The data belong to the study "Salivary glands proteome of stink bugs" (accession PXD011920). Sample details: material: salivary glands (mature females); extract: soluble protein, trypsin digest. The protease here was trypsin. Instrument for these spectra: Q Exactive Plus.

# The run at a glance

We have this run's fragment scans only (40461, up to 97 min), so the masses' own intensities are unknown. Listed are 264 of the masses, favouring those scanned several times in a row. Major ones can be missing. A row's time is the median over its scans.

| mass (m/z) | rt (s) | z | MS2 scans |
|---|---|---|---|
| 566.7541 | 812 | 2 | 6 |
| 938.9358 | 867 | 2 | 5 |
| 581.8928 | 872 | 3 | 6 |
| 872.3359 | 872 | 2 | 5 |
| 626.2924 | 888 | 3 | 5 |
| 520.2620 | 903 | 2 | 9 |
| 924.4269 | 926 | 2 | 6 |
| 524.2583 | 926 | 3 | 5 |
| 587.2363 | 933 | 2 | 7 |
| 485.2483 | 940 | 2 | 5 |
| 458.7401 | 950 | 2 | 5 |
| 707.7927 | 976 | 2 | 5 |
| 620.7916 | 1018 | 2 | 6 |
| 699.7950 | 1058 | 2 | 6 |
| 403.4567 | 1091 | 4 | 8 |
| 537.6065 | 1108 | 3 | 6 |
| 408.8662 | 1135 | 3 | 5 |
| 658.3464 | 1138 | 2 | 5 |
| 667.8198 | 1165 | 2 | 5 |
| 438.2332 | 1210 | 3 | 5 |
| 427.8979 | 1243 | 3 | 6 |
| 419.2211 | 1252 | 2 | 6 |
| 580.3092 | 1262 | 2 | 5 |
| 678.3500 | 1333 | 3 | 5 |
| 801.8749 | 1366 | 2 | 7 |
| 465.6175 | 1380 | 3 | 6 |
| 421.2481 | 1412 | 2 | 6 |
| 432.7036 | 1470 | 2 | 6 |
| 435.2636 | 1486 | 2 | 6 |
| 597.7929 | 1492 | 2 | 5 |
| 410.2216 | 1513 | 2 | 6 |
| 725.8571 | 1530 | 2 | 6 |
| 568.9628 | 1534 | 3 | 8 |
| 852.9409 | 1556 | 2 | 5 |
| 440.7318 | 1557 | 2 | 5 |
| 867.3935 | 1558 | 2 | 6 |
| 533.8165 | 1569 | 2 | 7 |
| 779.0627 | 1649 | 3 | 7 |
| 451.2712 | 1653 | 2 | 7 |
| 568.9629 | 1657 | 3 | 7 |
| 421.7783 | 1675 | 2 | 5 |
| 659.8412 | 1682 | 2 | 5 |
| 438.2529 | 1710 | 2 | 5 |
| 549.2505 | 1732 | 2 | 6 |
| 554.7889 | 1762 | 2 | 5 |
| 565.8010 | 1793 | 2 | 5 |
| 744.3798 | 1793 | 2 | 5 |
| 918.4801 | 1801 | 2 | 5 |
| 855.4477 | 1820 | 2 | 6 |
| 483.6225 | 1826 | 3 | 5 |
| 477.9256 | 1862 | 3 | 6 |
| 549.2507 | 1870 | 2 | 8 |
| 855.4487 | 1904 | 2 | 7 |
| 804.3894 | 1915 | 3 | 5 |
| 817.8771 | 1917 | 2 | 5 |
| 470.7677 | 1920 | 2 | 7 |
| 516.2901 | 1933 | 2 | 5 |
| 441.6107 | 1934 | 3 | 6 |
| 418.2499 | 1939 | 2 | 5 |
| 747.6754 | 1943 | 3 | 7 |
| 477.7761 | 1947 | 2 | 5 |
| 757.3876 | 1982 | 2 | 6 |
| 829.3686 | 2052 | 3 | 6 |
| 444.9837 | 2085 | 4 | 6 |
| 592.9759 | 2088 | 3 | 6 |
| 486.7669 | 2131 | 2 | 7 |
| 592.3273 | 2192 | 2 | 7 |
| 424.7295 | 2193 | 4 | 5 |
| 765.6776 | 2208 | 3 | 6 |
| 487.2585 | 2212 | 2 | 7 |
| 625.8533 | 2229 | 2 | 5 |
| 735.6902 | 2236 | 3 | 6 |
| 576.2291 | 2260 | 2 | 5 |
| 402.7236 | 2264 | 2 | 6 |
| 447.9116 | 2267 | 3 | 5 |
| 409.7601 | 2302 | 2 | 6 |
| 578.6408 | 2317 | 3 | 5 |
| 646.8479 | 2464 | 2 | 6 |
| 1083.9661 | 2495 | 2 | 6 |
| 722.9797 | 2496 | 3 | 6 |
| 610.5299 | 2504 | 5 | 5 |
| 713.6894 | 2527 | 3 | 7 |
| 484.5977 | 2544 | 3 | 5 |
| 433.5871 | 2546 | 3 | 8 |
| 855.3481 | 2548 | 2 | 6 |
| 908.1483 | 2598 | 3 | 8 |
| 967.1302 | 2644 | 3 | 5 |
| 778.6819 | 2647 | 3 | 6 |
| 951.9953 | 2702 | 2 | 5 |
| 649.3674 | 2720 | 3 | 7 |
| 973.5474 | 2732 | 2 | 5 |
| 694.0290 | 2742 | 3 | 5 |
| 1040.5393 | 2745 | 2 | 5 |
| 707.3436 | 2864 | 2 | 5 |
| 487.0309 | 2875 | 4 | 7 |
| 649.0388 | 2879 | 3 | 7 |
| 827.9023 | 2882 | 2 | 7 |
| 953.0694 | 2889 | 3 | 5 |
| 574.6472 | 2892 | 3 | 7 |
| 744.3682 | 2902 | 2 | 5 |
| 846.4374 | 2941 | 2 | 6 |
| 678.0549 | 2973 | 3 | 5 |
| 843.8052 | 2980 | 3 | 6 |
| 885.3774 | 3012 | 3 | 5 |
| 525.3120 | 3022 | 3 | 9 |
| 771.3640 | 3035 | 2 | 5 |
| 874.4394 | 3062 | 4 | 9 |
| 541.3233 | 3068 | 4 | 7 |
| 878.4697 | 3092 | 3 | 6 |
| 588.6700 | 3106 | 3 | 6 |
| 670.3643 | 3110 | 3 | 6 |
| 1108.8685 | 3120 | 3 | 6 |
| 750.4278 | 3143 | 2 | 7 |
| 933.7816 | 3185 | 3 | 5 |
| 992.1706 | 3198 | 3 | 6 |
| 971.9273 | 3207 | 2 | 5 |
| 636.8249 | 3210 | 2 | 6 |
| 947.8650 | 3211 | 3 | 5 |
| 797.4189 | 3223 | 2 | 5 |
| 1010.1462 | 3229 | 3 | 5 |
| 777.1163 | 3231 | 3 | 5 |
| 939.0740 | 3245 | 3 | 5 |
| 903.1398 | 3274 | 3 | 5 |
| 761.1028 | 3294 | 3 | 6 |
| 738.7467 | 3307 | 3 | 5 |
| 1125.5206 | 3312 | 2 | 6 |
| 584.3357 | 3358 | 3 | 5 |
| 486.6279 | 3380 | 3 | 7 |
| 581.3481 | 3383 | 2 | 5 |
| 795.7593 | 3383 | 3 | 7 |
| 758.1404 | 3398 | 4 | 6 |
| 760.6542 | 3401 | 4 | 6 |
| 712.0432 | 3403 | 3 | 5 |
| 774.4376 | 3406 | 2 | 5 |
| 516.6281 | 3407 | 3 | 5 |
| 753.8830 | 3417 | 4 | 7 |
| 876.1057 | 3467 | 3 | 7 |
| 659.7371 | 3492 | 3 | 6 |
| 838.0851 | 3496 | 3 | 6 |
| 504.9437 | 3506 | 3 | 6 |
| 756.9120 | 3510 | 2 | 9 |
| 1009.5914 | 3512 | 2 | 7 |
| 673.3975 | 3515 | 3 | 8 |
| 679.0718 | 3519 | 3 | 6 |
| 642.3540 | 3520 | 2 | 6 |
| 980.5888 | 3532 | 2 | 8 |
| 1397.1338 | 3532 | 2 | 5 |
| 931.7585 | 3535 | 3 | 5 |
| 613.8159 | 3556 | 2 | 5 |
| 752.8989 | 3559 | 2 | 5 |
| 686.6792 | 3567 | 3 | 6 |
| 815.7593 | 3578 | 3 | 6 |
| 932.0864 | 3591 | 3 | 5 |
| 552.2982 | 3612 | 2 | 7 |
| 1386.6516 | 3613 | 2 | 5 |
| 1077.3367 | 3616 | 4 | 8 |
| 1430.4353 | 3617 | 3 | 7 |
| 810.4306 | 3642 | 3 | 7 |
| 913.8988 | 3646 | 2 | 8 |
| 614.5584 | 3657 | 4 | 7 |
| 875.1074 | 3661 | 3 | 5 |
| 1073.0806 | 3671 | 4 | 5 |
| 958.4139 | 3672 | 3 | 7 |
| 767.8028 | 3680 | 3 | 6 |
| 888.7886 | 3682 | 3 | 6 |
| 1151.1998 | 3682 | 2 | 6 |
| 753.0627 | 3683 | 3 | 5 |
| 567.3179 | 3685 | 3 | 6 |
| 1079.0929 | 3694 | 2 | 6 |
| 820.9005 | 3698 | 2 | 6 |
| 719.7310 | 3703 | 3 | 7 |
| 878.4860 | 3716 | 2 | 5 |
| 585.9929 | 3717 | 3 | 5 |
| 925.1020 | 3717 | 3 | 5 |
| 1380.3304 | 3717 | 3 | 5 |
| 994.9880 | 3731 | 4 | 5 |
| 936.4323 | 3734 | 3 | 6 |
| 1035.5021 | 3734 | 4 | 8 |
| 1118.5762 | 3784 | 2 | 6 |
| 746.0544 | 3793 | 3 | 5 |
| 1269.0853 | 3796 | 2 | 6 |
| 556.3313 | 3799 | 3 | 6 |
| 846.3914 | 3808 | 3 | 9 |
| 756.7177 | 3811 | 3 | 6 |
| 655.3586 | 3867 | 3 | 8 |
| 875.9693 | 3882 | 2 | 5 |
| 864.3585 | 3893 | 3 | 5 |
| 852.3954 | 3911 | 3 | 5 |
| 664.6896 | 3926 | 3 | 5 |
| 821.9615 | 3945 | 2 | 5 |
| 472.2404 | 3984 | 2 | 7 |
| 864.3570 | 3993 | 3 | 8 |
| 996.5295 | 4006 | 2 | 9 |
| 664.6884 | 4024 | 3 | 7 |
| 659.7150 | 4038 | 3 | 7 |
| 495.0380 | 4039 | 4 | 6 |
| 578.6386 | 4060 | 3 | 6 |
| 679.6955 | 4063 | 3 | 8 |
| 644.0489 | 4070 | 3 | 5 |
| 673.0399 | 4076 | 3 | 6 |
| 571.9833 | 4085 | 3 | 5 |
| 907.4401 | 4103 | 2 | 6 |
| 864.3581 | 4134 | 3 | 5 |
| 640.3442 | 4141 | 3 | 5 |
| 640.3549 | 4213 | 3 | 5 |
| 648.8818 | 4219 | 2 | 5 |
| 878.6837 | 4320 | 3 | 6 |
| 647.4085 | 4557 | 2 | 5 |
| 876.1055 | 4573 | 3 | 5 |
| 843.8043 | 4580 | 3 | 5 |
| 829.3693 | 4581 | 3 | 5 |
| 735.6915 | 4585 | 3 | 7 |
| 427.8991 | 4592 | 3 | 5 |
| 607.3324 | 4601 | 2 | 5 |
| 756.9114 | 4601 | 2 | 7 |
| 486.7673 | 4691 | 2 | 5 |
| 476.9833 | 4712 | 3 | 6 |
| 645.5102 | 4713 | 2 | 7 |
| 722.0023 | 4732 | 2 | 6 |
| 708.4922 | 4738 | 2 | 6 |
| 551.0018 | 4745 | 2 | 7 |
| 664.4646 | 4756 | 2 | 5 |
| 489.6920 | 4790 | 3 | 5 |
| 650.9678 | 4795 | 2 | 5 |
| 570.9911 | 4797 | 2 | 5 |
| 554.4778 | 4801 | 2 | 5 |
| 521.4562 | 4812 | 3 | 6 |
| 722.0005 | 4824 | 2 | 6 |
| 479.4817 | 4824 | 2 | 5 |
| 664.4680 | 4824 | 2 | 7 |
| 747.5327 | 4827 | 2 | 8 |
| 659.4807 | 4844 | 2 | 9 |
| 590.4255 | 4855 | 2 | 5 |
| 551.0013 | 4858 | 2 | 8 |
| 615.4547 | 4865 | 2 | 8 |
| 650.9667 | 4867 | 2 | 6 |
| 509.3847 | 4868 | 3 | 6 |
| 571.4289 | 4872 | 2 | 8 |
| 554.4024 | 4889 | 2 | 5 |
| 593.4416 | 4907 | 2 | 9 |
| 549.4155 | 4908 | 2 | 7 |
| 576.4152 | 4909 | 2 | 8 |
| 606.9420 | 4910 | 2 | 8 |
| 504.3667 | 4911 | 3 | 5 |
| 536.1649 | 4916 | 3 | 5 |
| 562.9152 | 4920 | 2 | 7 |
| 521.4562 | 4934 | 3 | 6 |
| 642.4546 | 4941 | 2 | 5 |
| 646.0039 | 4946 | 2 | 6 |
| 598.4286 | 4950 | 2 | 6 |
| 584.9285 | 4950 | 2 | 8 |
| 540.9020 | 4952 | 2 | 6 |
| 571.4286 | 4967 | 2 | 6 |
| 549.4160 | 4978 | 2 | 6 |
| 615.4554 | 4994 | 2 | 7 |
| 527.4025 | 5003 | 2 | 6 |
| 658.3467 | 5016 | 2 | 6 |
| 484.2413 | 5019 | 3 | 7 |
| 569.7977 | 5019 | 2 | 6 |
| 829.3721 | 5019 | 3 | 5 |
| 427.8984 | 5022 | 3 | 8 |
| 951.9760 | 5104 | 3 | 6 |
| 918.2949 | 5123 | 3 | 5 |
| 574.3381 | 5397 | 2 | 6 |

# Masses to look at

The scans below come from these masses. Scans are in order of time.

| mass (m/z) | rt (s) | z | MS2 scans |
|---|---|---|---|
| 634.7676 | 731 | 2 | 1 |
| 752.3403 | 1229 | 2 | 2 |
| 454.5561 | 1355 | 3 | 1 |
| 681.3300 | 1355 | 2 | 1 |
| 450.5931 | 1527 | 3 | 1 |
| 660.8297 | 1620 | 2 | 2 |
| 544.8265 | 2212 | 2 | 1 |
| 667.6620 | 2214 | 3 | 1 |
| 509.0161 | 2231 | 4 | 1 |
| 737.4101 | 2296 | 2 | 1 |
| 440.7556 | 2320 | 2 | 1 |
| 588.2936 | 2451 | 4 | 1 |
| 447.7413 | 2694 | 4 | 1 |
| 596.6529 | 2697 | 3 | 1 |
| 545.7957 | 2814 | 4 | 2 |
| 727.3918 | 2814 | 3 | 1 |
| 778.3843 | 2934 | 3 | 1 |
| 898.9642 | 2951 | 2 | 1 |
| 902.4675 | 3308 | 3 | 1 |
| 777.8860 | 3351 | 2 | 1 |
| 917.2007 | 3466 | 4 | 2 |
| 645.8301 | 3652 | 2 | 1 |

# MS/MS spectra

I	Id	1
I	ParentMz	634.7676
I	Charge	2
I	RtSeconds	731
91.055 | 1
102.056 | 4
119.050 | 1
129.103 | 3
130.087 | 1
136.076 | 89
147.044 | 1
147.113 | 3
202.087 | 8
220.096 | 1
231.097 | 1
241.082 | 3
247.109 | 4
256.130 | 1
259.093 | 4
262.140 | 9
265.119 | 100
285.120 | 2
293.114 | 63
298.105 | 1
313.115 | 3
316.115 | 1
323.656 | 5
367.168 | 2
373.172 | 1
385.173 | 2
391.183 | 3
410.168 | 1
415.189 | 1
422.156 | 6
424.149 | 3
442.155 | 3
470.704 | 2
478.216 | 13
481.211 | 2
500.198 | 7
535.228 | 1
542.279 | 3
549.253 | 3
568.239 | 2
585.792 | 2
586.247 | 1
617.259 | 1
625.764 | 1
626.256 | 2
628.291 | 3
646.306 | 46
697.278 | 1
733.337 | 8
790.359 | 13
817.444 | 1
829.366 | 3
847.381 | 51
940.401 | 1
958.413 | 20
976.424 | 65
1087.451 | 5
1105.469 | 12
Peak annotations:
102.056  imm(E)
129.103  y1-H2O+
130.087  y1-NH3+
136.076  imm(Y)
147.113  y1+
231.097  internal-EE-CO
241.082  internal-EE-H2O
256.130  internal-SPA
259.093  internal-EE
262.140  y2+
265.119  a2+
293.114  b2+
298.105  internal-EEG-H2O
316.115  internal-EEG
323.656  y6++
367.168  y7++
373.172  y3-H2O+
385.173  internal-PASE
391.183  y3+
415.189  y9-H2O++
422.156  b3+
478.216  y4+
500.198  internal-PASED
549.253  y5+
625.764  p-H2O++
626.256  p-NH3++
628.291  y6-H2O+
646.306  y6+
733.337  y7+
790.359  y8+
829.366  y9-H2O+
847.381  y9+
958.413  y10-H2O+
976.424  y10+
1087.451  y11-H2O+
1105.469  y11+
Putative peptide: YEEGGSPASEDK
Estimated confidence: almost certain

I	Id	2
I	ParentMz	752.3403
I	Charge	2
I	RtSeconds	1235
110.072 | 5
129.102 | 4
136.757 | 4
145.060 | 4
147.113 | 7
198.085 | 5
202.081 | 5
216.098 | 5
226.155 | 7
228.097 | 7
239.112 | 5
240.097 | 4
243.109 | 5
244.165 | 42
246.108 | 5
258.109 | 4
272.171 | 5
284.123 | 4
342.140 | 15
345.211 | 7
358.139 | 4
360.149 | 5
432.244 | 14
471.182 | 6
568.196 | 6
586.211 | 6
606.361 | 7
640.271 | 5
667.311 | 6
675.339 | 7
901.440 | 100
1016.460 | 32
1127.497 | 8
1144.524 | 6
Peak annotations:
129.102  y1-H2O+
145.060  b2+
147.113  y1+
198.085  internal-TN-H2O
216.098  internal-TN
226.155  y2-H2O+
228.097  b3-H2O+
243.109  internal-NQ
244.165  y2+
246.108  b3+
284.123  internal-PEG
342.140  b4-H2O+
345.211  y3+
360.149  b4+
432.244  y4+
471.182  b5-NH3+
586.211  b6-NH3+
675.339  y6+
901.440  y8+
1016.460  y9+
1127.497  y10-NH3+
1144.524  y10+
Putative peptide: SGTNQDPEGWSTPK
Estimated confidence: almost certain

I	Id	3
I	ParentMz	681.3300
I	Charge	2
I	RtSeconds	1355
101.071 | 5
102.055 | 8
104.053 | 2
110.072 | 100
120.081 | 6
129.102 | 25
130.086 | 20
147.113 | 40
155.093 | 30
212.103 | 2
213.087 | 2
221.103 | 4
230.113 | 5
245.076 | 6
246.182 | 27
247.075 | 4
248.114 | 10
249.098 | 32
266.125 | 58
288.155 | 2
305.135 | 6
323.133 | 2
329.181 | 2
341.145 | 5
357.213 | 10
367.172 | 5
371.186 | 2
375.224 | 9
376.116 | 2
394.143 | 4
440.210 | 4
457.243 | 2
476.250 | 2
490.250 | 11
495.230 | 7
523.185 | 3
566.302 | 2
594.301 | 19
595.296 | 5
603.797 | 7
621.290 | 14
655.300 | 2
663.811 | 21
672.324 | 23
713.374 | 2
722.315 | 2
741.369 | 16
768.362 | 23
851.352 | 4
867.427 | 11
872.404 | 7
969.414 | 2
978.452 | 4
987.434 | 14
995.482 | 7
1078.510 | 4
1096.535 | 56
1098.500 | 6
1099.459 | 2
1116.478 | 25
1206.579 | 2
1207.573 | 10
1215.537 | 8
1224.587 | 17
Peak annotations:
101.071  imm(Q)
102.055  imm(E)
104.053  imm(M)
110.072  imm(H)
120.081  imm(F)
129.102  y1-H2O+
130.086  y1-NH3+
147.113  y1+
212.103  internal-QT-H2O
230.113  internal-QT
245.076  internal-DE
246.182  y2+
247.075  internal-MD
248.114  b2-H2O+
249.098  b2-NH3+
266.125  b2+
329.181  internal-TQV
357.213  y3-H2O+
367.172  b3+
371.186  b6++
375.224  y3+
376.116  internal-MDE
394.143  internal-FMD
457.243  internal-QTQV
476.250  internal-TQVF
490.250  y4+
495.230  b4+
523.185  internal-FMDE
566.302  a5+
594.301  b5+
603.797  y10-H2O++
621.290  y5+
672.324  p-H2O++
713.374  a6+
741.369  b6+
768.362  y6+
867.427  y7+
872.404  b7+
969.414  b8-H2O+
978.452  y8-NH3+
987.434  b8+
995.482  y8+
1096.535  y9+
1099.459  b9-NH3+
1116.478  b9+
1206.579  y10-H2O+
1207.573  y10-NH3+
1215.537  b10+
1224.587  y10+
Putative peptide: HQTQVFMDEVK
Estimated confidence: almost certain

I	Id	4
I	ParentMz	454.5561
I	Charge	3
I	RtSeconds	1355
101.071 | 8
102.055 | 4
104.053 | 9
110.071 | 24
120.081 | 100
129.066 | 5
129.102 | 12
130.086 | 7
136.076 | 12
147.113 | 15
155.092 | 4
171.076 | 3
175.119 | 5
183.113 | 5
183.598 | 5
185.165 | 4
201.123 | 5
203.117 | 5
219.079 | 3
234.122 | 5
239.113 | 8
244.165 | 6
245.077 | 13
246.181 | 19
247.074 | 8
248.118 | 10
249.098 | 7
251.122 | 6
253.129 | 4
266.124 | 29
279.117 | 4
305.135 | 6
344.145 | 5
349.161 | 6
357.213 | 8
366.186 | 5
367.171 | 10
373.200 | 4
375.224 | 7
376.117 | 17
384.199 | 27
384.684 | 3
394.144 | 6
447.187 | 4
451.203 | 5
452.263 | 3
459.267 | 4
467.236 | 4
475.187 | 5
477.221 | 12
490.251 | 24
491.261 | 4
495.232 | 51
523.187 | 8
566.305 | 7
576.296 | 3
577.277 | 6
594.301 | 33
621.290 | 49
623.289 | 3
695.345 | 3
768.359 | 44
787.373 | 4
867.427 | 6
Same neutral mass as scan 3, in a different charge state and at about the same time. Shared peaks include scan 3's b5+, y1+, y2+, y3+, y4+, y5+, y6+ and y7+.
Peak annotations:
101.071  imm(Q)
102.055  imm(E)
104.053  imm(M)
110.071  imm(H)
120.081  imm(F)
129.102  y1-H2O+
130.086  y1-NH3+
147.113  y1+
219.079  internal-MD-CO
239.113  b4-H2O++
245.077  internal-DE
246.181  y2+
247.074  internal-MD
248.118  b4++
249.098  b2-NH3+
251.122  internal-FM-CO
266.124  b2+
279.117  internal-FM
344.145  internal-DEV
349.161  b3-H2O+
357.213  y3-H2O+
367.171  b3+
375.224  y3+
376.117  internal-MDE
384.684  y6++
394.144  internal-FMD
467.236  a4+
475.187  internal-MDEV
477.221  b4-H2O+
490.251  y4+
495.232  b4+
523.187  internal-FMDE
566.305  a5+
577.277  b5-NH3+
594.301  b5+
621.290  y5+
768.359  y6+
867.427  y7+
Putative peptide: HQTQVFMDEVK
Estimated confidence: almost certain

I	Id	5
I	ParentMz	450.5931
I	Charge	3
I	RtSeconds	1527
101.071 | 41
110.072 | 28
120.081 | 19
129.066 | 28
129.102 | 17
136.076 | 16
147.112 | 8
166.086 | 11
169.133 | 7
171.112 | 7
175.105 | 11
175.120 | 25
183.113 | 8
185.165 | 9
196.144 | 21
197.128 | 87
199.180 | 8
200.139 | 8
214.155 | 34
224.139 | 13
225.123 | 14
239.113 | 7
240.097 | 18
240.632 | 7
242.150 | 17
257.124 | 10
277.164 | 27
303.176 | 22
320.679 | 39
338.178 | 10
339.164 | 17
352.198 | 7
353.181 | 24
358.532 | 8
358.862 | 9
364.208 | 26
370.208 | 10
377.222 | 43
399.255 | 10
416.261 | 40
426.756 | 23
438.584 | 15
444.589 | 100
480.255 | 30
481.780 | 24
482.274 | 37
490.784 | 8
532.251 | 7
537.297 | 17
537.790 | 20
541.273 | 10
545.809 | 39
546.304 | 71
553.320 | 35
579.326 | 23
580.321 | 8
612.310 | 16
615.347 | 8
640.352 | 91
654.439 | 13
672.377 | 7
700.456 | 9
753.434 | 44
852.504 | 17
Peak annotations:
101.071  a1+
110.072  imm(H)
175.120  y1+
214.155  a2+
224.139  b2-H2O+
225.123  b2-NH3+
242.150  b2+
257.124  internal-QQ
277.164  y4++
303.176  y2+
320.679  y5++
352.198  b3-H2O+
353.181  b3-NH3+
370.208  b3+
377.222  y6++
416.261  y3+
426.756  y7++
444.589  p-H2O+++
480.255  b4-H2O+
481.780  y8-H2O++
482.274  y8-NH3++
490.784  y8++
545.809  y9-H2O++
546.304  y9-NH3++
553.320  y4+
579.326  b5-H2O+
640.352  y5+
753.434  y6+
852.504  y7+
Putative peptide: QIQQVLSHIQR
Estimated confidence: almost certain

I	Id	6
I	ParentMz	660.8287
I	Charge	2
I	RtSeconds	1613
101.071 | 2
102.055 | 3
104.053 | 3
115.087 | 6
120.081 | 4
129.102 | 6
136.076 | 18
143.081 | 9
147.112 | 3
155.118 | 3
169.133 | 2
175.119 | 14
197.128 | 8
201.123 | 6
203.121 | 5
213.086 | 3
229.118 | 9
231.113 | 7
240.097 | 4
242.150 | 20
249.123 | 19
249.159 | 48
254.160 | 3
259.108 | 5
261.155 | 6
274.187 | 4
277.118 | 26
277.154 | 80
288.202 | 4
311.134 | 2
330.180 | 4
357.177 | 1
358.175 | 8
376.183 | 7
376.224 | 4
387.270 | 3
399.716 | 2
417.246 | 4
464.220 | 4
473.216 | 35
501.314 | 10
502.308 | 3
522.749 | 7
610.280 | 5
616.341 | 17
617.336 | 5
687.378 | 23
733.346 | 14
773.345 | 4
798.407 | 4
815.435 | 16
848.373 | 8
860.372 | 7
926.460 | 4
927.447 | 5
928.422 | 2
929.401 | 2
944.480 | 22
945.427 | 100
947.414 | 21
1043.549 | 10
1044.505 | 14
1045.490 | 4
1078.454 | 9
Peak annotations:
102.055  imm(E)
136.076  imm(Y)
169.133  internal-VP-CO
175.119  y1+
197.128  internal-VP
213.086  internal-PD
249.159  a2+
277.154  b2+
288.202  y2+
358.175  y6-H2O++
376.224  b3+
417.246  y3+
473.216  y8++
522.749  y9++
733.346  y6+
848.373  y7+
945.427  y8+
Putative peptide: YLVPDSNDEIR
Estimated confidence: highly likely

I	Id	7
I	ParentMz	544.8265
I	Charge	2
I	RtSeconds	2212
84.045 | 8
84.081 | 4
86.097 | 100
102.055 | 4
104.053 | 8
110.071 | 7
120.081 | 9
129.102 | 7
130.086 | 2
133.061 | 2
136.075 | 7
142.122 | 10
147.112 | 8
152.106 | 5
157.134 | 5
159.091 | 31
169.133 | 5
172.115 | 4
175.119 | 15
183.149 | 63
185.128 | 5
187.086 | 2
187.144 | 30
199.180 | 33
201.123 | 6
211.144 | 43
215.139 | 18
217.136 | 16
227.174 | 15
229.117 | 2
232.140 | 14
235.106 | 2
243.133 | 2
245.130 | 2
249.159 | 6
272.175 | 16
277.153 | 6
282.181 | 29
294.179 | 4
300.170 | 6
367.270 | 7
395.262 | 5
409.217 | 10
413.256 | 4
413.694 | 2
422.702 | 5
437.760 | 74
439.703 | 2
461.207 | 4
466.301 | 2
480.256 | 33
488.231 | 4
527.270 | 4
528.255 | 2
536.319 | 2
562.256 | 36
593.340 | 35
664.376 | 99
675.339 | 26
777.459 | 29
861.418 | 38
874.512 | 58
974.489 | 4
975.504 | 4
Peak annotations:
86.097  imm(L/I)
136.075  imm(Y)
157.134  internal-LA-CO
175.119  y1+
183.149  internal-PL-CO
185.128  internal-LA
187.144  a2+
211.144  internal-PL
215.139  b2+
235.106  internal-AY
282.181  internal-PLA
294.179  b3-H2O+
395.262  internal-PLAI
409.217  y3+
437.760  y8++
466.301  internal-PLAIA
480.256  y4+
593.340  y5+
664.376  y6+
777.459  y7+
874.512  y8+
Putative peptide: LTPLAIAYAR
Estimated confidence: almost certain

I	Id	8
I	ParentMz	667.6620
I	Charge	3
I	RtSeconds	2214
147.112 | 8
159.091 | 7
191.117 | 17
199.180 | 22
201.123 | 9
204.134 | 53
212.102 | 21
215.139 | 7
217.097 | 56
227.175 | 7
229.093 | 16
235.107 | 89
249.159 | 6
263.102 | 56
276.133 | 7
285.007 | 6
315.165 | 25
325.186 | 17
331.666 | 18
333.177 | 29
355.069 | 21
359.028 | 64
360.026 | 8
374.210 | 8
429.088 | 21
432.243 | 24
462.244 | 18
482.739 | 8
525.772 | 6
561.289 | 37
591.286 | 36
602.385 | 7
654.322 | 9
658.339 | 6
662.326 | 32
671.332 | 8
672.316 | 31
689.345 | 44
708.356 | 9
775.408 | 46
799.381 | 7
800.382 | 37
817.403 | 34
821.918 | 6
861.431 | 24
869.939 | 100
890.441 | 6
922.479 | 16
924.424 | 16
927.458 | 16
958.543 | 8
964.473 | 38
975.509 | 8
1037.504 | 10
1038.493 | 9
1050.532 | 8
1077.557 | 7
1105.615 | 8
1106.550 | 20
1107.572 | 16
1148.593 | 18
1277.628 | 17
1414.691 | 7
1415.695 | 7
Peak annotations:
147.112  y1+
204.134  y2+
212.102  internal-PN
235.107  a2+
263.102  b2+
276.133  internal-FQ
315.165  y3-H2O+
325.186  internal-PNL
333.177  y3+
432.243  y4+
462.244  internal-PNLH
482.739  y8++
561.289  y5+
591.286  internal-PNLHE
662.326  internal-PNLHEA
671.332  y6-H2O+
672.316  y6-NH3+
689.345  y6+
800.382  y7-NH3+
817.403  y7+
861.431  y15-NH3++
869.939  y15++
924.424  b8+
927.458  y16++
964.473  y8+
1037.504  b9+
1077.557  y9+
1148.593  y10+
1277.628  y11+
1414.691  y12+
1415.695  y12+ 13C
Putative peptide: FDPNLHEALFQQEVEGK
Estimated confidence: almost certain

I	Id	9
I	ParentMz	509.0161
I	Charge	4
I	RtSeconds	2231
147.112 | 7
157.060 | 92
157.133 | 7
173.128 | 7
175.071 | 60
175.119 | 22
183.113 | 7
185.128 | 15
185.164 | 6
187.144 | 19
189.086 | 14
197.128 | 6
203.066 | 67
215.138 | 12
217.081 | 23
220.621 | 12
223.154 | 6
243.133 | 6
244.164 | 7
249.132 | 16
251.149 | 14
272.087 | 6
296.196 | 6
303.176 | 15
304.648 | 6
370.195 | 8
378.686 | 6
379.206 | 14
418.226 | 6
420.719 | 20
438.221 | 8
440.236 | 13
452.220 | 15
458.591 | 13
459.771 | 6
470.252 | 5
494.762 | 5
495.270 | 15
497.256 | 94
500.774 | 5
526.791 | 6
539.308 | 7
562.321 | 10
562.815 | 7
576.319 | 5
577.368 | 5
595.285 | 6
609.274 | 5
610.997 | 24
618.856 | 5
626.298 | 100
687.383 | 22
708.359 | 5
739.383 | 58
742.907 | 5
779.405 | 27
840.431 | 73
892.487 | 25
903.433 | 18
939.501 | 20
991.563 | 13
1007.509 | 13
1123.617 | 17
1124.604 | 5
Peak annotations:
157.133  internal-IA-CO
175.071  a2+
175.119  y1+
185.128  internal-IA
187.144  internal-TL-CO
189.086  internal-SE-CO
197.128  internal-TL-H2O
203.066  b2+
215.138  internal-TL
217.081  internal-SE
220.621  y3++
223.154  internal-HI-CO
243.133  internal-EI
249.132  y4++
251.149  internal-HI
272.087  b3-H2O+
303.176  y2+
304.648  y5-H2O++
370.195  y6++
379.206  internal-IQH
420.719  y7++
440.236  y3+
458.591  y12+++
470.252  y8++
497.256  y4+
526.791  y9++
609.274  y5-NH3+
610.997  y16+++
618.856  y11++
626.298  y5+
687.383  y12++
739.383  y6+
742.907  y13-NH3++
840.431  y7+
939.501  y8+
1123.617  y10+
Putative peptide: SDSEIQHIALVTLEGHQR
Estimated confidence: almost certain

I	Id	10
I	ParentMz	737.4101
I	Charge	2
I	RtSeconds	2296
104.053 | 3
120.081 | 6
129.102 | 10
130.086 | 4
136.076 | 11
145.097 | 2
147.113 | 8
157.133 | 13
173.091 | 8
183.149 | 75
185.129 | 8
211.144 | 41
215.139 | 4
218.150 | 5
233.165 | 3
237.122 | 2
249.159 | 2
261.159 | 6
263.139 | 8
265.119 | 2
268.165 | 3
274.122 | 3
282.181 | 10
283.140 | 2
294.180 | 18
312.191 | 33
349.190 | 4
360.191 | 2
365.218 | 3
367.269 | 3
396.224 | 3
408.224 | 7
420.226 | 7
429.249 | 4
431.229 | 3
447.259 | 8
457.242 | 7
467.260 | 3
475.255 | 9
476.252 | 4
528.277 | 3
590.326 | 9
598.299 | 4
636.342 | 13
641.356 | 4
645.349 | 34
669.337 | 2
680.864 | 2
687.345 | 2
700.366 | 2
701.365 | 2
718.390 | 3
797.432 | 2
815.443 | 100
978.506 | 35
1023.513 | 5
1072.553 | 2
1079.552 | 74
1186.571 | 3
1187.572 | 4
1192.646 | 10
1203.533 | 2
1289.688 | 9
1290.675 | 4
Peak annotations:
104.053  imm(M)
129.102  y1-H2O+
130.086  y1-NH3+
136.076  imm(Y)
147.113  y1+
157.133  a2+
183.149  internal-PI-CO
185.129  b2+
211.144  internal-PI
215.139  internal-IT
218.150  y2+
237.122  internal-TY-CO
265.119  internal-TY
274.122  internal-AMA
282.181  b3+
283.140  internal-PQG
294.180  internal-PIT-H2O
312.191  internal-PIT
349.190  y3+
396.224  internal-PQGL
408.224  y8++
420.226  y4+
467.260  internal-PQGLA
475.255  internal-PITY
590.326  y6+
598.299  internal-PQGLAM
636.342  y12-H2O++
645.349  y12++
680.864  y13++
700.366  internal-PITYPQ
701.365  y7-NH3+
718.390  y7+
815.443  y8+
978.506  y9+
1079.552  y10+
1192.646  y11+
1289.688  y12+
Putative peptide: LAPITYPQGLAMAK
Estimated confidence: almost certain

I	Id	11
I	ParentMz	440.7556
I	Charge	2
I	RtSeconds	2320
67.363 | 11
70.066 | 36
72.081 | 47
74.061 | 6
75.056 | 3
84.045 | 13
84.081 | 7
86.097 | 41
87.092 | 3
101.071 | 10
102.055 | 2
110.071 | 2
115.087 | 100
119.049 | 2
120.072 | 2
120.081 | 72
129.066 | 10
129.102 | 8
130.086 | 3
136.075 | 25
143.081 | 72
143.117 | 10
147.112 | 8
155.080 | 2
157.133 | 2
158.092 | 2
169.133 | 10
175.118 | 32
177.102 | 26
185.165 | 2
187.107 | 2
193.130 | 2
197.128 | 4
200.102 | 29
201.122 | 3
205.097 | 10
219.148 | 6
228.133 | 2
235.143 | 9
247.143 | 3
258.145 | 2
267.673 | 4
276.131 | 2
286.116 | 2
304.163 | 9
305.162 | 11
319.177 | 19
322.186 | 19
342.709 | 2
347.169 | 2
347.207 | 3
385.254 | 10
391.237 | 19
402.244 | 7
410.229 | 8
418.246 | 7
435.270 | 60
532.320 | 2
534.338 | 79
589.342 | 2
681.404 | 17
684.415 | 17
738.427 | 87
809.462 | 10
Peak annotations:
72.081  imm(V)
86.097  imm(L/I)
101.071  internal-AG-CO
115.087  a2+
120.081  imm(F)
129.066  internal-AG
143.081  b2+
158.092  y1-NH3+
175.118  y1+
177.102  internal-GF-CO
200.102  b3+
205.097  internal-GF
219.148  internal-FV-CO
247.143  internal-FV
267.673  y4++
276.131  internal-AGF
304.163  internal-GFV
305.162  y2-NH3+
319.177  a4+
322.186  y2+
347.169  b4+
418.246  y3-NH3+
435.270  y3+
534.338  y4+
681.404  y5+
738.427  y6+
809.462  y7+
Putative peptide: AAGFVIFR
Estimated confidence: almost certain

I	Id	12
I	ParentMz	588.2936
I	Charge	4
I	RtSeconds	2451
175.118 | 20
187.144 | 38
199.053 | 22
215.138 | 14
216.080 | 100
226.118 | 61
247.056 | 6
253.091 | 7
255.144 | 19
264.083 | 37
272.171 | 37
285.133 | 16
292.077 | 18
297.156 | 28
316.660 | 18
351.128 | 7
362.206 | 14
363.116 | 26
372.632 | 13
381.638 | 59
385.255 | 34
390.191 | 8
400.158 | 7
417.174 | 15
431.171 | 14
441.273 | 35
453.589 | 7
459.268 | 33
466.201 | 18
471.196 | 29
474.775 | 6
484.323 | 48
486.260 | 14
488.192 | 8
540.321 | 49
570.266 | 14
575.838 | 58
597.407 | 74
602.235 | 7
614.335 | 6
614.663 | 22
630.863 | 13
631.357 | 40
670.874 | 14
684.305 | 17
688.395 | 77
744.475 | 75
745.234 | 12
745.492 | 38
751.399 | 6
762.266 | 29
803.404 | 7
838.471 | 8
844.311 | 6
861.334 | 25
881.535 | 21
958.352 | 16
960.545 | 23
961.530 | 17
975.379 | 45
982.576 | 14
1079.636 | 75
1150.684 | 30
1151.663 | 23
Peak annotations:
175.118  y1+
226.118  internal-PQ
253.091  internal-HD
255.144  y2-NH3+
264.083  a2+
272.171  y2+
285.133  internal-FH
292.077  b2+
297.156  internal-PQA
363.116  b3+
372.632  b6-H2O++
381.638  b6++
385.255  y3+
400.158  internal-FHD
431.171  b7++
441.273  y7++
459.268  y12+++
466.201  internal-HDVN
471.196  internal-AFHD
484.323  y4+
488.192  b8++
540.321  y9++
575.838  y10++
597.407  y5+
614.335  y16+++
630.863  y11-H2O++
631.357  y11-NH3++
688.395  y12++
744.475  y6+
762.266  b6+
861.334  b7+
881.535  y7+
958.352  b8-NH3+
975.379  b8+
982.576  y8+
1079.636  y9+
1150.684  y10+
Putative peptide: C[+57.0215]MAFHDVNPQAPTHFLVIPR
Estimated confidence: almost certain

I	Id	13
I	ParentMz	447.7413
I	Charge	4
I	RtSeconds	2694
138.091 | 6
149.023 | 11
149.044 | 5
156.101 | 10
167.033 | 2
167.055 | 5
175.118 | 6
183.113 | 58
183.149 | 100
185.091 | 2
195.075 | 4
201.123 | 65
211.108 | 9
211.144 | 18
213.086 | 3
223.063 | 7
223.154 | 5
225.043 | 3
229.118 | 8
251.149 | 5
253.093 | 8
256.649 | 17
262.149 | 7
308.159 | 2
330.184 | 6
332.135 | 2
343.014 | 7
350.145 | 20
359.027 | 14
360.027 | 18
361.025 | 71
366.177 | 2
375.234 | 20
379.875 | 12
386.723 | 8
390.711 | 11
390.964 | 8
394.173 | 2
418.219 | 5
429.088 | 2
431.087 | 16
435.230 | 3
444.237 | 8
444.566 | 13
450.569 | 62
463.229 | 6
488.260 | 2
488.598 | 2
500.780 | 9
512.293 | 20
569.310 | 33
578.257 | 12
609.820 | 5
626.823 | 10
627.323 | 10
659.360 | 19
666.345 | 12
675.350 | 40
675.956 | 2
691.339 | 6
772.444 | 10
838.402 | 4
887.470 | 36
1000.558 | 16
Peak annotations:
175.118  y1+
183.149  internal-PI-CO
185.091  internal-PD-CO
201.123  a2+
211.108  b2-H2O+
211.144  internal-PI
213.086  internal-PD
223.154  internal-HI-CO
229.118  b2+
251.149  internal-HI
253.093  internal-DH
256.649  y4++
262.149  y2+
308.159  b3-H2O+
330.184  y5++
350.145  internal-PDH
366.177  internal-DHI
375.234  y3+
379.875  y9+++
386.723  y6++
390.711  y13++++
390.964  y13++++ 13C
418.219  y10+++
435.230  y7-H2O++
444.237  y7++
450.569  y11+++
463.229  internal-IPDH
488.260  y12+++
488.598  y12+++ 13C
500.780  y8++
512.293  y4+
569.310  y9++
578.257  internal-PDHID
626.823  y10++
627.323  y10++ 13C
659.360  y5+
666.345  y11-H2O++
675.350  y11++
691.339  internal-PDHIDI
772.444  y6+
887.470  y7+
1000.558  y8+
Putative peptide: EVPIPDHIDIFHLSR
Estimated confidence: almost certain

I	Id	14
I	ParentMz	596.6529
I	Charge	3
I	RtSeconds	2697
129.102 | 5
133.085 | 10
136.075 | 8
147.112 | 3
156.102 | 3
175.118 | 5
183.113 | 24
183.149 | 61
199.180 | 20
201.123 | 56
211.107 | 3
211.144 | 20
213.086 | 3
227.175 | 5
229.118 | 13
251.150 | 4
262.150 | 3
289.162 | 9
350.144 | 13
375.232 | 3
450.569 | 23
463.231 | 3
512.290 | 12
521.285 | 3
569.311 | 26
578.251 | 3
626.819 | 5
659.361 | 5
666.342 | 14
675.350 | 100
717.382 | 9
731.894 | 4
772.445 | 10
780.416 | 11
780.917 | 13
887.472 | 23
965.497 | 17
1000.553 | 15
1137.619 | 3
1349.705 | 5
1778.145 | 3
Same neutral mass as scan 13, in a different charge state and at about the same time. Shared peaks include that scan's y4+, y5+, y6+, y7+, y8+, y9++, y10++ and y11++.
Peak annotations:
175.118  y1+
183.149  internal-PI-CO
201.123  a2+
211.107  b2-H2O+
211.144  internal-PI
213.086  internal-PD
229.118  b2+
251.150  internal-HI
262.150  y2+
350.144  internal-PDH
375.232  y3+
463.231  internal-IPDH
512.290  y4+
569.311  y9++
578.251  internal-PDHID
626.819  y10++
659.361  y5+
666.342  y11-H2O++
675.350  y11++
731.894  y12++
772.445  y6+
780.416  y13++
780.917  y13++ 13C
887.472  y7+
1000.553  y8+
1137.619  y9+
1349.705  y11+
Putative peptide: EVPIPDHIDIFHLSR
Estimated confidence: almost certain

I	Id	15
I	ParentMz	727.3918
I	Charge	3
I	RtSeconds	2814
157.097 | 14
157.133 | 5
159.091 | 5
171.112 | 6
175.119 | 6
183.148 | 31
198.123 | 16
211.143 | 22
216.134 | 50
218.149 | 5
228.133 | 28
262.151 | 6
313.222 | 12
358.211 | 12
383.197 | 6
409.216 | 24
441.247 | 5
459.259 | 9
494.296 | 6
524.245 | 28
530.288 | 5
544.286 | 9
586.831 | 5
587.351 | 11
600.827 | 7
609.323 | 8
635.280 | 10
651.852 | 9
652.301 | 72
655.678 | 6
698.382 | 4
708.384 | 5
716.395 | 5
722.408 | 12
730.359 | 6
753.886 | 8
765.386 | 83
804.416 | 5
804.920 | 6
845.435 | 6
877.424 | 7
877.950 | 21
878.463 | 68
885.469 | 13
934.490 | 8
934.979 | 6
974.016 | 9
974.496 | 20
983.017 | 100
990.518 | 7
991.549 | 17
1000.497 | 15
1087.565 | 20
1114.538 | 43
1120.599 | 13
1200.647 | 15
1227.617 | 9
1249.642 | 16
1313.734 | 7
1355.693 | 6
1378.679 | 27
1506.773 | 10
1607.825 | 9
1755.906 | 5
Peak annotations:
157.097  b3++
175.119  y1+
183.148  internal-PI-CO
198.123  b2-H2O+
211.143  internal-PI
216.134  b2+
262.151  y2+
358.211  internal-PIF
383.197  y6++
409.216  y3+
459.259  internal-PIFT
524.245  y4+
587.351  internal-PIFTK
635.280  y5-NH3+
651.852  b11++
652.301  y5+
655.678  y16+++
698.382  y17+++
708.384  b12++
716.395  internal-PIFTKE
753.886  y12++
765.386  y6+
804.416  y13++
804.920  y13++ 13C
877.950  y14++
878.463  y7+
934.490  y15++
974.016  y16-H2O++
974.496  y16-NH3++
983.017  y16++
991.549  y8+
1120.599  y9+
1249.642  y10+
1378.679  y11+
1506.773  y12+
1607.825  y13+
Putative peptide: SKPIFTKEEELLLQDFSR
Estimated confidence: almost certain

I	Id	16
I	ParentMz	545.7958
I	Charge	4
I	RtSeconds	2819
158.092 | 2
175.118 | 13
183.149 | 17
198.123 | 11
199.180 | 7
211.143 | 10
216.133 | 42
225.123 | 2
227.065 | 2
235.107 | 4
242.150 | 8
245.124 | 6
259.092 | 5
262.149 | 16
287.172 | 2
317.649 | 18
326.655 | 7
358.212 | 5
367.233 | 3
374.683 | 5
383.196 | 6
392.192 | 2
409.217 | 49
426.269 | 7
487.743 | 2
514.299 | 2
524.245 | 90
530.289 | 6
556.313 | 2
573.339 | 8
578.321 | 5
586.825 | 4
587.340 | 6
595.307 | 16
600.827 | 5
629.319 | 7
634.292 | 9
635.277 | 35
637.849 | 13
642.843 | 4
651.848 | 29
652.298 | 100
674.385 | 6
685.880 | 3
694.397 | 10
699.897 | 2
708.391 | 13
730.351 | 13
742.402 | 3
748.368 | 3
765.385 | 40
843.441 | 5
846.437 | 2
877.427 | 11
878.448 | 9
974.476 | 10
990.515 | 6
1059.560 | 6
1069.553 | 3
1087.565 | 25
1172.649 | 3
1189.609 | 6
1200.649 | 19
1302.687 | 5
Same neutral mass as scan 15, at another charge and at about the same time. The peaks in common include scan 15's b12++, y1+, y2+, y3+, y4+, y5+, y6+ and y6++.
Peak annotations:
158.092  y1-NH3+
175.118  y1+
183.149  internal-PI-CO
198.123  b2-H2O+
211.143  internal-PI
216.133  b2+
235.107  internal-FS
242.150  internal-LQ
245.124  y2-NH3+
259.092  internal-EE
262.149  y2+
287.172  b5++
317.649  y5-H2O++
326.655  y5++
358.212  internal-PIF
374.683  y6-NH3++
383.196  y6++
392.192  y3-NH3+
409.217  y3+
426.269  b4+
524.245  y4+
556.313  b5-NH3+
573.339  b5+
595.307  b10++
634.292  y5-H2O+
635.277  y5-NH3+
642.843  b11-H2O++
651.848  b11++
652.298  y5+
674.385  b6+
708.391  b12++
765.385  y6+
1189.609  b10+
1302.687  b11+
Putative peptide: SKPIFTKEEELLLQDFSR
Estimated confidence: almost certain

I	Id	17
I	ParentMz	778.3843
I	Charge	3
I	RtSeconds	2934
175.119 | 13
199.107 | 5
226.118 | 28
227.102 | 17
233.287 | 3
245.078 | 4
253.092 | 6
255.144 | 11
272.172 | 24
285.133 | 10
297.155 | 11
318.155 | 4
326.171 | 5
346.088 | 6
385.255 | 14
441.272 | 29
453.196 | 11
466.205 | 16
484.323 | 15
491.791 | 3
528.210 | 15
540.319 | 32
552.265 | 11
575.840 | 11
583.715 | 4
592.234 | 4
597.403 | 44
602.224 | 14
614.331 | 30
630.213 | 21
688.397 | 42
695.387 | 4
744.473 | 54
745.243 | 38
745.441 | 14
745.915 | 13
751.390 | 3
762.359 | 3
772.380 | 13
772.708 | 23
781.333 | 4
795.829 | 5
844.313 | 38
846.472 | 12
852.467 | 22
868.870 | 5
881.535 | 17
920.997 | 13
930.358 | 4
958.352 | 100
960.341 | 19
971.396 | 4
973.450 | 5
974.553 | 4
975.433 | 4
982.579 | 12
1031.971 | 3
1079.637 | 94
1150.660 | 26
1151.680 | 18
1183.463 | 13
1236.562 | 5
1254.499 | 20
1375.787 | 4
Compared with scan 12, the neutral mass is about 17.01 Da lighter. Recurring here: scan 12's y7+, y7++, y8+, y9+, y9++, y10+, y10++ and y12++. Shifted by that mass: scan 12's b6+ to 745.243, b7+ to 844.313, b8+ to 958.352.
Peak annotations:
175.119  y1+
199.107  internal-PT
226.118  internal-PQ
253.092  internal-HD
255.144  y2-NH3+
272.172  y2+
285.133  internal-FH
297.155  internal-PQA
346.088  b3+
385.255  y3+
441.272  y7++
466.205  internal-HDVN
484.323  y4+
491.791  y8++
528.210  b9++
540.319  y9++
575.840  y10++
583.715  b10-NH3++
592.234  b10++
597.403  y5+
602.224  a5+
630.213  b5+
688.397  y12++
695.387  internal-PTHFLV
744.473  y6+
745.243  b6+
772.380  p-H2O+++
772.708  p-NH3+++
844.313  b7+
852.467  y15++
868.870  b15++
881.535  y7+
920.997  y16++
930.358  a8+
958.352  b8+
982.579  y8+
1079.637  y9+
1150.660  y10+
1183.463  b10+
1254.499  b11+
1375.787  y12+
Putative peptide: C[+39.9949]MAFHDVNPQAPTHFLVIPR
Estimated confidence: more likely than not

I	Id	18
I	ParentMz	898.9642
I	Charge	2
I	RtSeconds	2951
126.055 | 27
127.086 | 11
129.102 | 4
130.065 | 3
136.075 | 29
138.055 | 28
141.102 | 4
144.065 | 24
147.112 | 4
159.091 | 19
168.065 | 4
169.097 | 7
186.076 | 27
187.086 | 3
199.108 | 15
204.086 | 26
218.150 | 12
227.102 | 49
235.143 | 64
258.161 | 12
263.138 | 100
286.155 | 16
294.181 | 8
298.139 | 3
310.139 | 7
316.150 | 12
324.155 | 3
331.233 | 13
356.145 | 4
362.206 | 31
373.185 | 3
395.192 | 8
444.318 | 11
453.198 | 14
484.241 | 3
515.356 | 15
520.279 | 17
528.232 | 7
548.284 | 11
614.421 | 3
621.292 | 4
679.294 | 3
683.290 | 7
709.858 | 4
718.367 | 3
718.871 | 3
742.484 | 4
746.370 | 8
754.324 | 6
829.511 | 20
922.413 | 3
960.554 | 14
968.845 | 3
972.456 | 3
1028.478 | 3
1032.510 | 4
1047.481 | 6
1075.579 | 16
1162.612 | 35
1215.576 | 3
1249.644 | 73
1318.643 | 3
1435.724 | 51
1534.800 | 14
Peak annotations:
129.102  y1-H2O+
136.075  imm(Y)
147.112  y1+
159.091  imm(W)
218.150  y2+
235.143  a2+
258.161  internal-VW-CO
263.138  b2+
286.155  internal-VW
331.233  y3+
362.206  b3+
373.185  internal-VWS
444.318  y4+
515.356  y5+
548.284  b4+
614.421  y6+
709.858  y13-NH3++
718.367  y13++
718.871  y13++ 13C
742.484  y7+
829.511  y8+
960.554  y9+
1075.579  y10+
1162.612  y11+
1249.644  y12+
1435.724  y13+
1534.800  y14+
Putative peptide: YVVWSSDMSQVALLAK
Estimated confidence: almost certain

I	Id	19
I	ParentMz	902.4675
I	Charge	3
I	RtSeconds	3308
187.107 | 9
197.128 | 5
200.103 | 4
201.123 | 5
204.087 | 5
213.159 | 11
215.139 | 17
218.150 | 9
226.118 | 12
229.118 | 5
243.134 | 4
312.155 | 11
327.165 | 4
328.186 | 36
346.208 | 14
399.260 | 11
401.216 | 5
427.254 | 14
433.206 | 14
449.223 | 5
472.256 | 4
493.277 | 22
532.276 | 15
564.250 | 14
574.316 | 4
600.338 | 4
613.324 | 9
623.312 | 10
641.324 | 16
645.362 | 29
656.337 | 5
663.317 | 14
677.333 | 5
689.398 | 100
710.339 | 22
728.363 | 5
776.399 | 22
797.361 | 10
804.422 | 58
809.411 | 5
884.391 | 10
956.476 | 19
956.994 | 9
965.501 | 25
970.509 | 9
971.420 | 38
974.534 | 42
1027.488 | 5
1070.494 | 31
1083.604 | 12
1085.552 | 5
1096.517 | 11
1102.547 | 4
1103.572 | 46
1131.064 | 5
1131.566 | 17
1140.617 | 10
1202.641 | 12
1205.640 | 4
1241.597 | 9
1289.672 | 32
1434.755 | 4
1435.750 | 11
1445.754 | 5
Peak annotations:
187.107  internal-VS
197.128  internal-PV
200.103  internal-QA
201.123  y2-NH3+
213.159  b2+
218.150  y2+
226.118  internal-PQ
229.118  internal-ID
312.155  internal-VDP
327.165  internal-PQT
328.186  b3+
346.208  y3+
399.260  a4+
427.254  b4+
433.206  internal-DVFA
449.223  internal-VFAM
472.256  internal-PVFQ
493.277  y4+
574.316  b5+
645.362  b6+
689.398  y6+
776.399  b7+
804.422  y7+
956.994  y19-NH3++
965.501  y19++
974.534  y9+
1102.547  b10+
1103.572  y10+
1131.064  y22-H2O++
1131.566  y22-NH3++
1202.641  y11+
1289.672  y12+
1445.754  y14+
Putative peptide: VIDVFAMPQTGTGVSVEAVDPVFQAK
Estimated confidence: almost certain

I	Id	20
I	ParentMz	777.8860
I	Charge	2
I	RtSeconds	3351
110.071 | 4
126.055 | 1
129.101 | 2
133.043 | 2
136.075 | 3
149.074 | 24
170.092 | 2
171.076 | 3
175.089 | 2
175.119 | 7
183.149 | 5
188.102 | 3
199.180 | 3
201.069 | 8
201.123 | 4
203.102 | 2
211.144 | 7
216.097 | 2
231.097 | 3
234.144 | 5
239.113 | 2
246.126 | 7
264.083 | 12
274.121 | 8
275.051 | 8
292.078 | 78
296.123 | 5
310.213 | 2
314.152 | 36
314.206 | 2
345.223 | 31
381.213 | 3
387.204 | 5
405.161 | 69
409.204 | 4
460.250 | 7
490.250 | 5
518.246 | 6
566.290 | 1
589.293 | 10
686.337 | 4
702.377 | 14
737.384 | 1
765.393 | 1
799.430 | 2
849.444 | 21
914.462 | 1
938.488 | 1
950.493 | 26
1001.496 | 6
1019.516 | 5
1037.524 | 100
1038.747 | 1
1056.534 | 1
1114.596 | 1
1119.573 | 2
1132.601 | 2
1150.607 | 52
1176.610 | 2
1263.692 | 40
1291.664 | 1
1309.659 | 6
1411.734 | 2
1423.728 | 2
Peak annotations:
133.043  imm(C(cam))
175.119  y1+
201.123  internal-IS
246.126  internal-C[+57.0215]L-CO
264.083  a2+
274.121  internal-C[+57.0215]L
292.078  b2+
314.206  internal-LIS
345.223  y3+
387.204  internal-C[+57.0215]LI
405.161  b3+
460.250  y4+
490.250  a4+
518.246  b4+
589.293  y5+
702.377  y6+
849.444  y7+
950.493  y8+
1019.516  y9-H2O+
1037.524  y9+
1132.601  y10-H2O+
1150.607  y10+
1263.692  y11+
1423.728  y12+
Putative peptide: MC[+57.0215]LISTFLEDGIR
Estimated confidence: almost certain

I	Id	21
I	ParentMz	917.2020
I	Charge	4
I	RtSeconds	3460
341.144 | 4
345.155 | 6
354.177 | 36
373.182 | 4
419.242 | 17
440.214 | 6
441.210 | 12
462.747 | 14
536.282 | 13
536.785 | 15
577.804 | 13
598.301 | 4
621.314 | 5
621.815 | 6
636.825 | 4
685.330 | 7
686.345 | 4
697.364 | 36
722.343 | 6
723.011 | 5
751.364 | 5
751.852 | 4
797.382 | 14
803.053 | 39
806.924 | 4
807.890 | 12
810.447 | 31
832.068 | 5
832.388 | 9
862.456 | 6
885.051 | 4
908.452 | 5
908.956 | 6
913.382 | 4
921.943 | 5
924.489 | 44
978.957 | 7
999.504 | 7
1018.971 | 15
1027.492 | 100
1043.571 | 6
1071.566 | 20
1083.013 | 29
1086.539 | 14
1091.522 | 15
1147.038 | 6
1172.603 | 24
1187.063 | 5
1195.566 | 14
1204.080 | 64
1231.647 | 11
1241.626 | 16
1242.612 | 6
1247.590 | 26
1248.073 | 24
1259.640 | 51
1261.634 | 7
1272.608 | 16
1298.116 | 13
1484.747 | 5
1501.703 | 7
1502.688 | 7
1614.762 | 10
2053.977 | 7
Peak annotations:
341.144  internal-PNE
354.177  internal-PQQ
373.182  b3+
419.242  y3+
440.214  internal-PNEV
441.210  internal-SPQQ
462.747  b9++
536.282  b10++
536.785  b10++ 13C
577.804  b11-H2O++
598.301  b6+
621.314  b12-H2O++
621.815  b12-NH3++
685.330  y17+++
697.364  b7+
803.053  y20+++
807.890  y13++
810.447  b8+
832.068  y21+++
862.456  y7+
921.943  y15++
924.489  b9+
978.957  y16++
999.504  y8+
1018.971  y17-NH3++
1027.492  y17++
1071.566  b10+
1083.013  y18-NH3++
1086.539  y9+
1091.522  y18++
1147.038  y19-NH3++
1172.603  b11+
1195.566  y20-NH3++
1204.080  y20++
1231.647  a12+
1241.626  b12-H2O+
1242.612  b12-NH3+
1247.590  y21++
1259.640  b12+
1272.608  y10+
1298.116  y22++
1484.747  b14+
1501.703  y12+
1614.762  y13+
2053.977  y17+
Putative peptide: TDRPAGVINFTSPQQPNEVLNDWSHNLTDLMR
Estimated confidence: almost certain

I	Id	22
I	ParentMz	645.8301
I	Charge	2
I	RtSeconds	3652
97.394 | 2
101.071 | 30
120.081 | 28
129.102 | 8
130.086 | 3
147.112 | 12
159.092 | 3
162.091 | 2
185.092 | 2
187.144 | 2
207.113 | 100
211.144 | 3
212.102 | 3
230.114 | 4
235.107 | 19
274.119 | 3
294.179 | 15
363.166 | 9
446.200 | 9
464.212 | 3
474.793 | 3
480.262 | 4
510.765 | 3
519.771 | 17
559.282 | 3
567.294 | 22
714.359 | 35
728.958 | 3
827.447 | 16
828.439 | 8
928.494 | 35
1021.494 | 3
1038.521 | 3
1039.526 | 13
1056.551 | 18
Peak annotations:
101.071  imm(Q)
120.081  imm(F)
129.102  y1-H2O+
130.086  y1-NH3+
147.112  y1+
159.092  imm(W)
207.113  a2+
212.102  internal-QT-H2O
230.114  internal-QT
235.107  b2+
274.119  internal-SW
294.179  y2+
363.166  b3+
446.200  b4-H2O+
464.212  b4+
480.262  y3+
519.771  y8-H2O++
559.282  b5-H2O+
567.294  y4+
714.359  y5+
827.447  y6+
928.494  y7+
1039.526  y8-NH3+
1056.551  y8+
Putative peptide: SFQTLFSWFK
Estimated confidence: almost certain

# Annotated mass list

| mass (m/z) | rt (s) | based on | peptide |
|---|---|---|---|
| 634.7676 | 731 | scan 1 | YEEGGSPASEDK |
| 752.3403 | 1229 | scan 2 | SGTNQDPEGWSTPK |
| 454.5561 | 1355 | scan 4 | HQTQVFMDEVK |
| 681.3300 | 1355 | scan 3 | HQTQVFMDEVK |
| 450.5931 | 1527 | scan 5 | QIQQVLSHIQR |
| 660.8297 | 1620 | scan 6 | YLVPDSNDEIR |
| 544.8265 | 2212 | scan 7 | LTPLAIAYAR |
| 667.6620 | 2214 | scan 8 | FDPNLHEALFQQEVEGK |
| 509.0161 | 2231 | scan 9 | SDSEIQHIALVTLEGHQR |
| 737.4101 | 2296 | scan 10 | LAPITYPQGLAMAK |
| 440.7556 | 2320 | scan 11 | AAGFVIFR |
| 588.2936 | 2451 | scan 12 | C[+57.0215]MAFHDVNPQAPTHFLVIPR |
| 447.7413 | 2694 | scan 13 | EVPIPDHIDIFHLSR |
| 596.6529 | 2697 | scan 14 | EVPIPDHIDIFHLSR |
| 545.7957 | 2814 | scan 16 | SKPIFTKEEELLLQDFSR |
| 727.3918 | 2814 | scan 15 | SKPIFTKEEELLLQDFSR |
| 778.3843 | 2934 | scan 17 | C[+39.9949]MAFHDVNPQAPTHFLVIPR (uncertain) |
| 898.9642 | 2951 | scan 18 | YVVWSSDMSQVALLAK |
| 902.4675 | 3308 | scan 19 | VIDVFAMPQTGTGVSVEAVDPVFQAK |
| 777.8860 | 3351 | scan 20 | MC[+57.0215]LISTFLEDGIR |
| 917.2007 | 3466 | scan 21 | TDRPAGVINFTSPQQPNEVLNDWSHNLTDLMR |
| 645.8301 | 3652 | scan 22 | SFQTLFSWFK |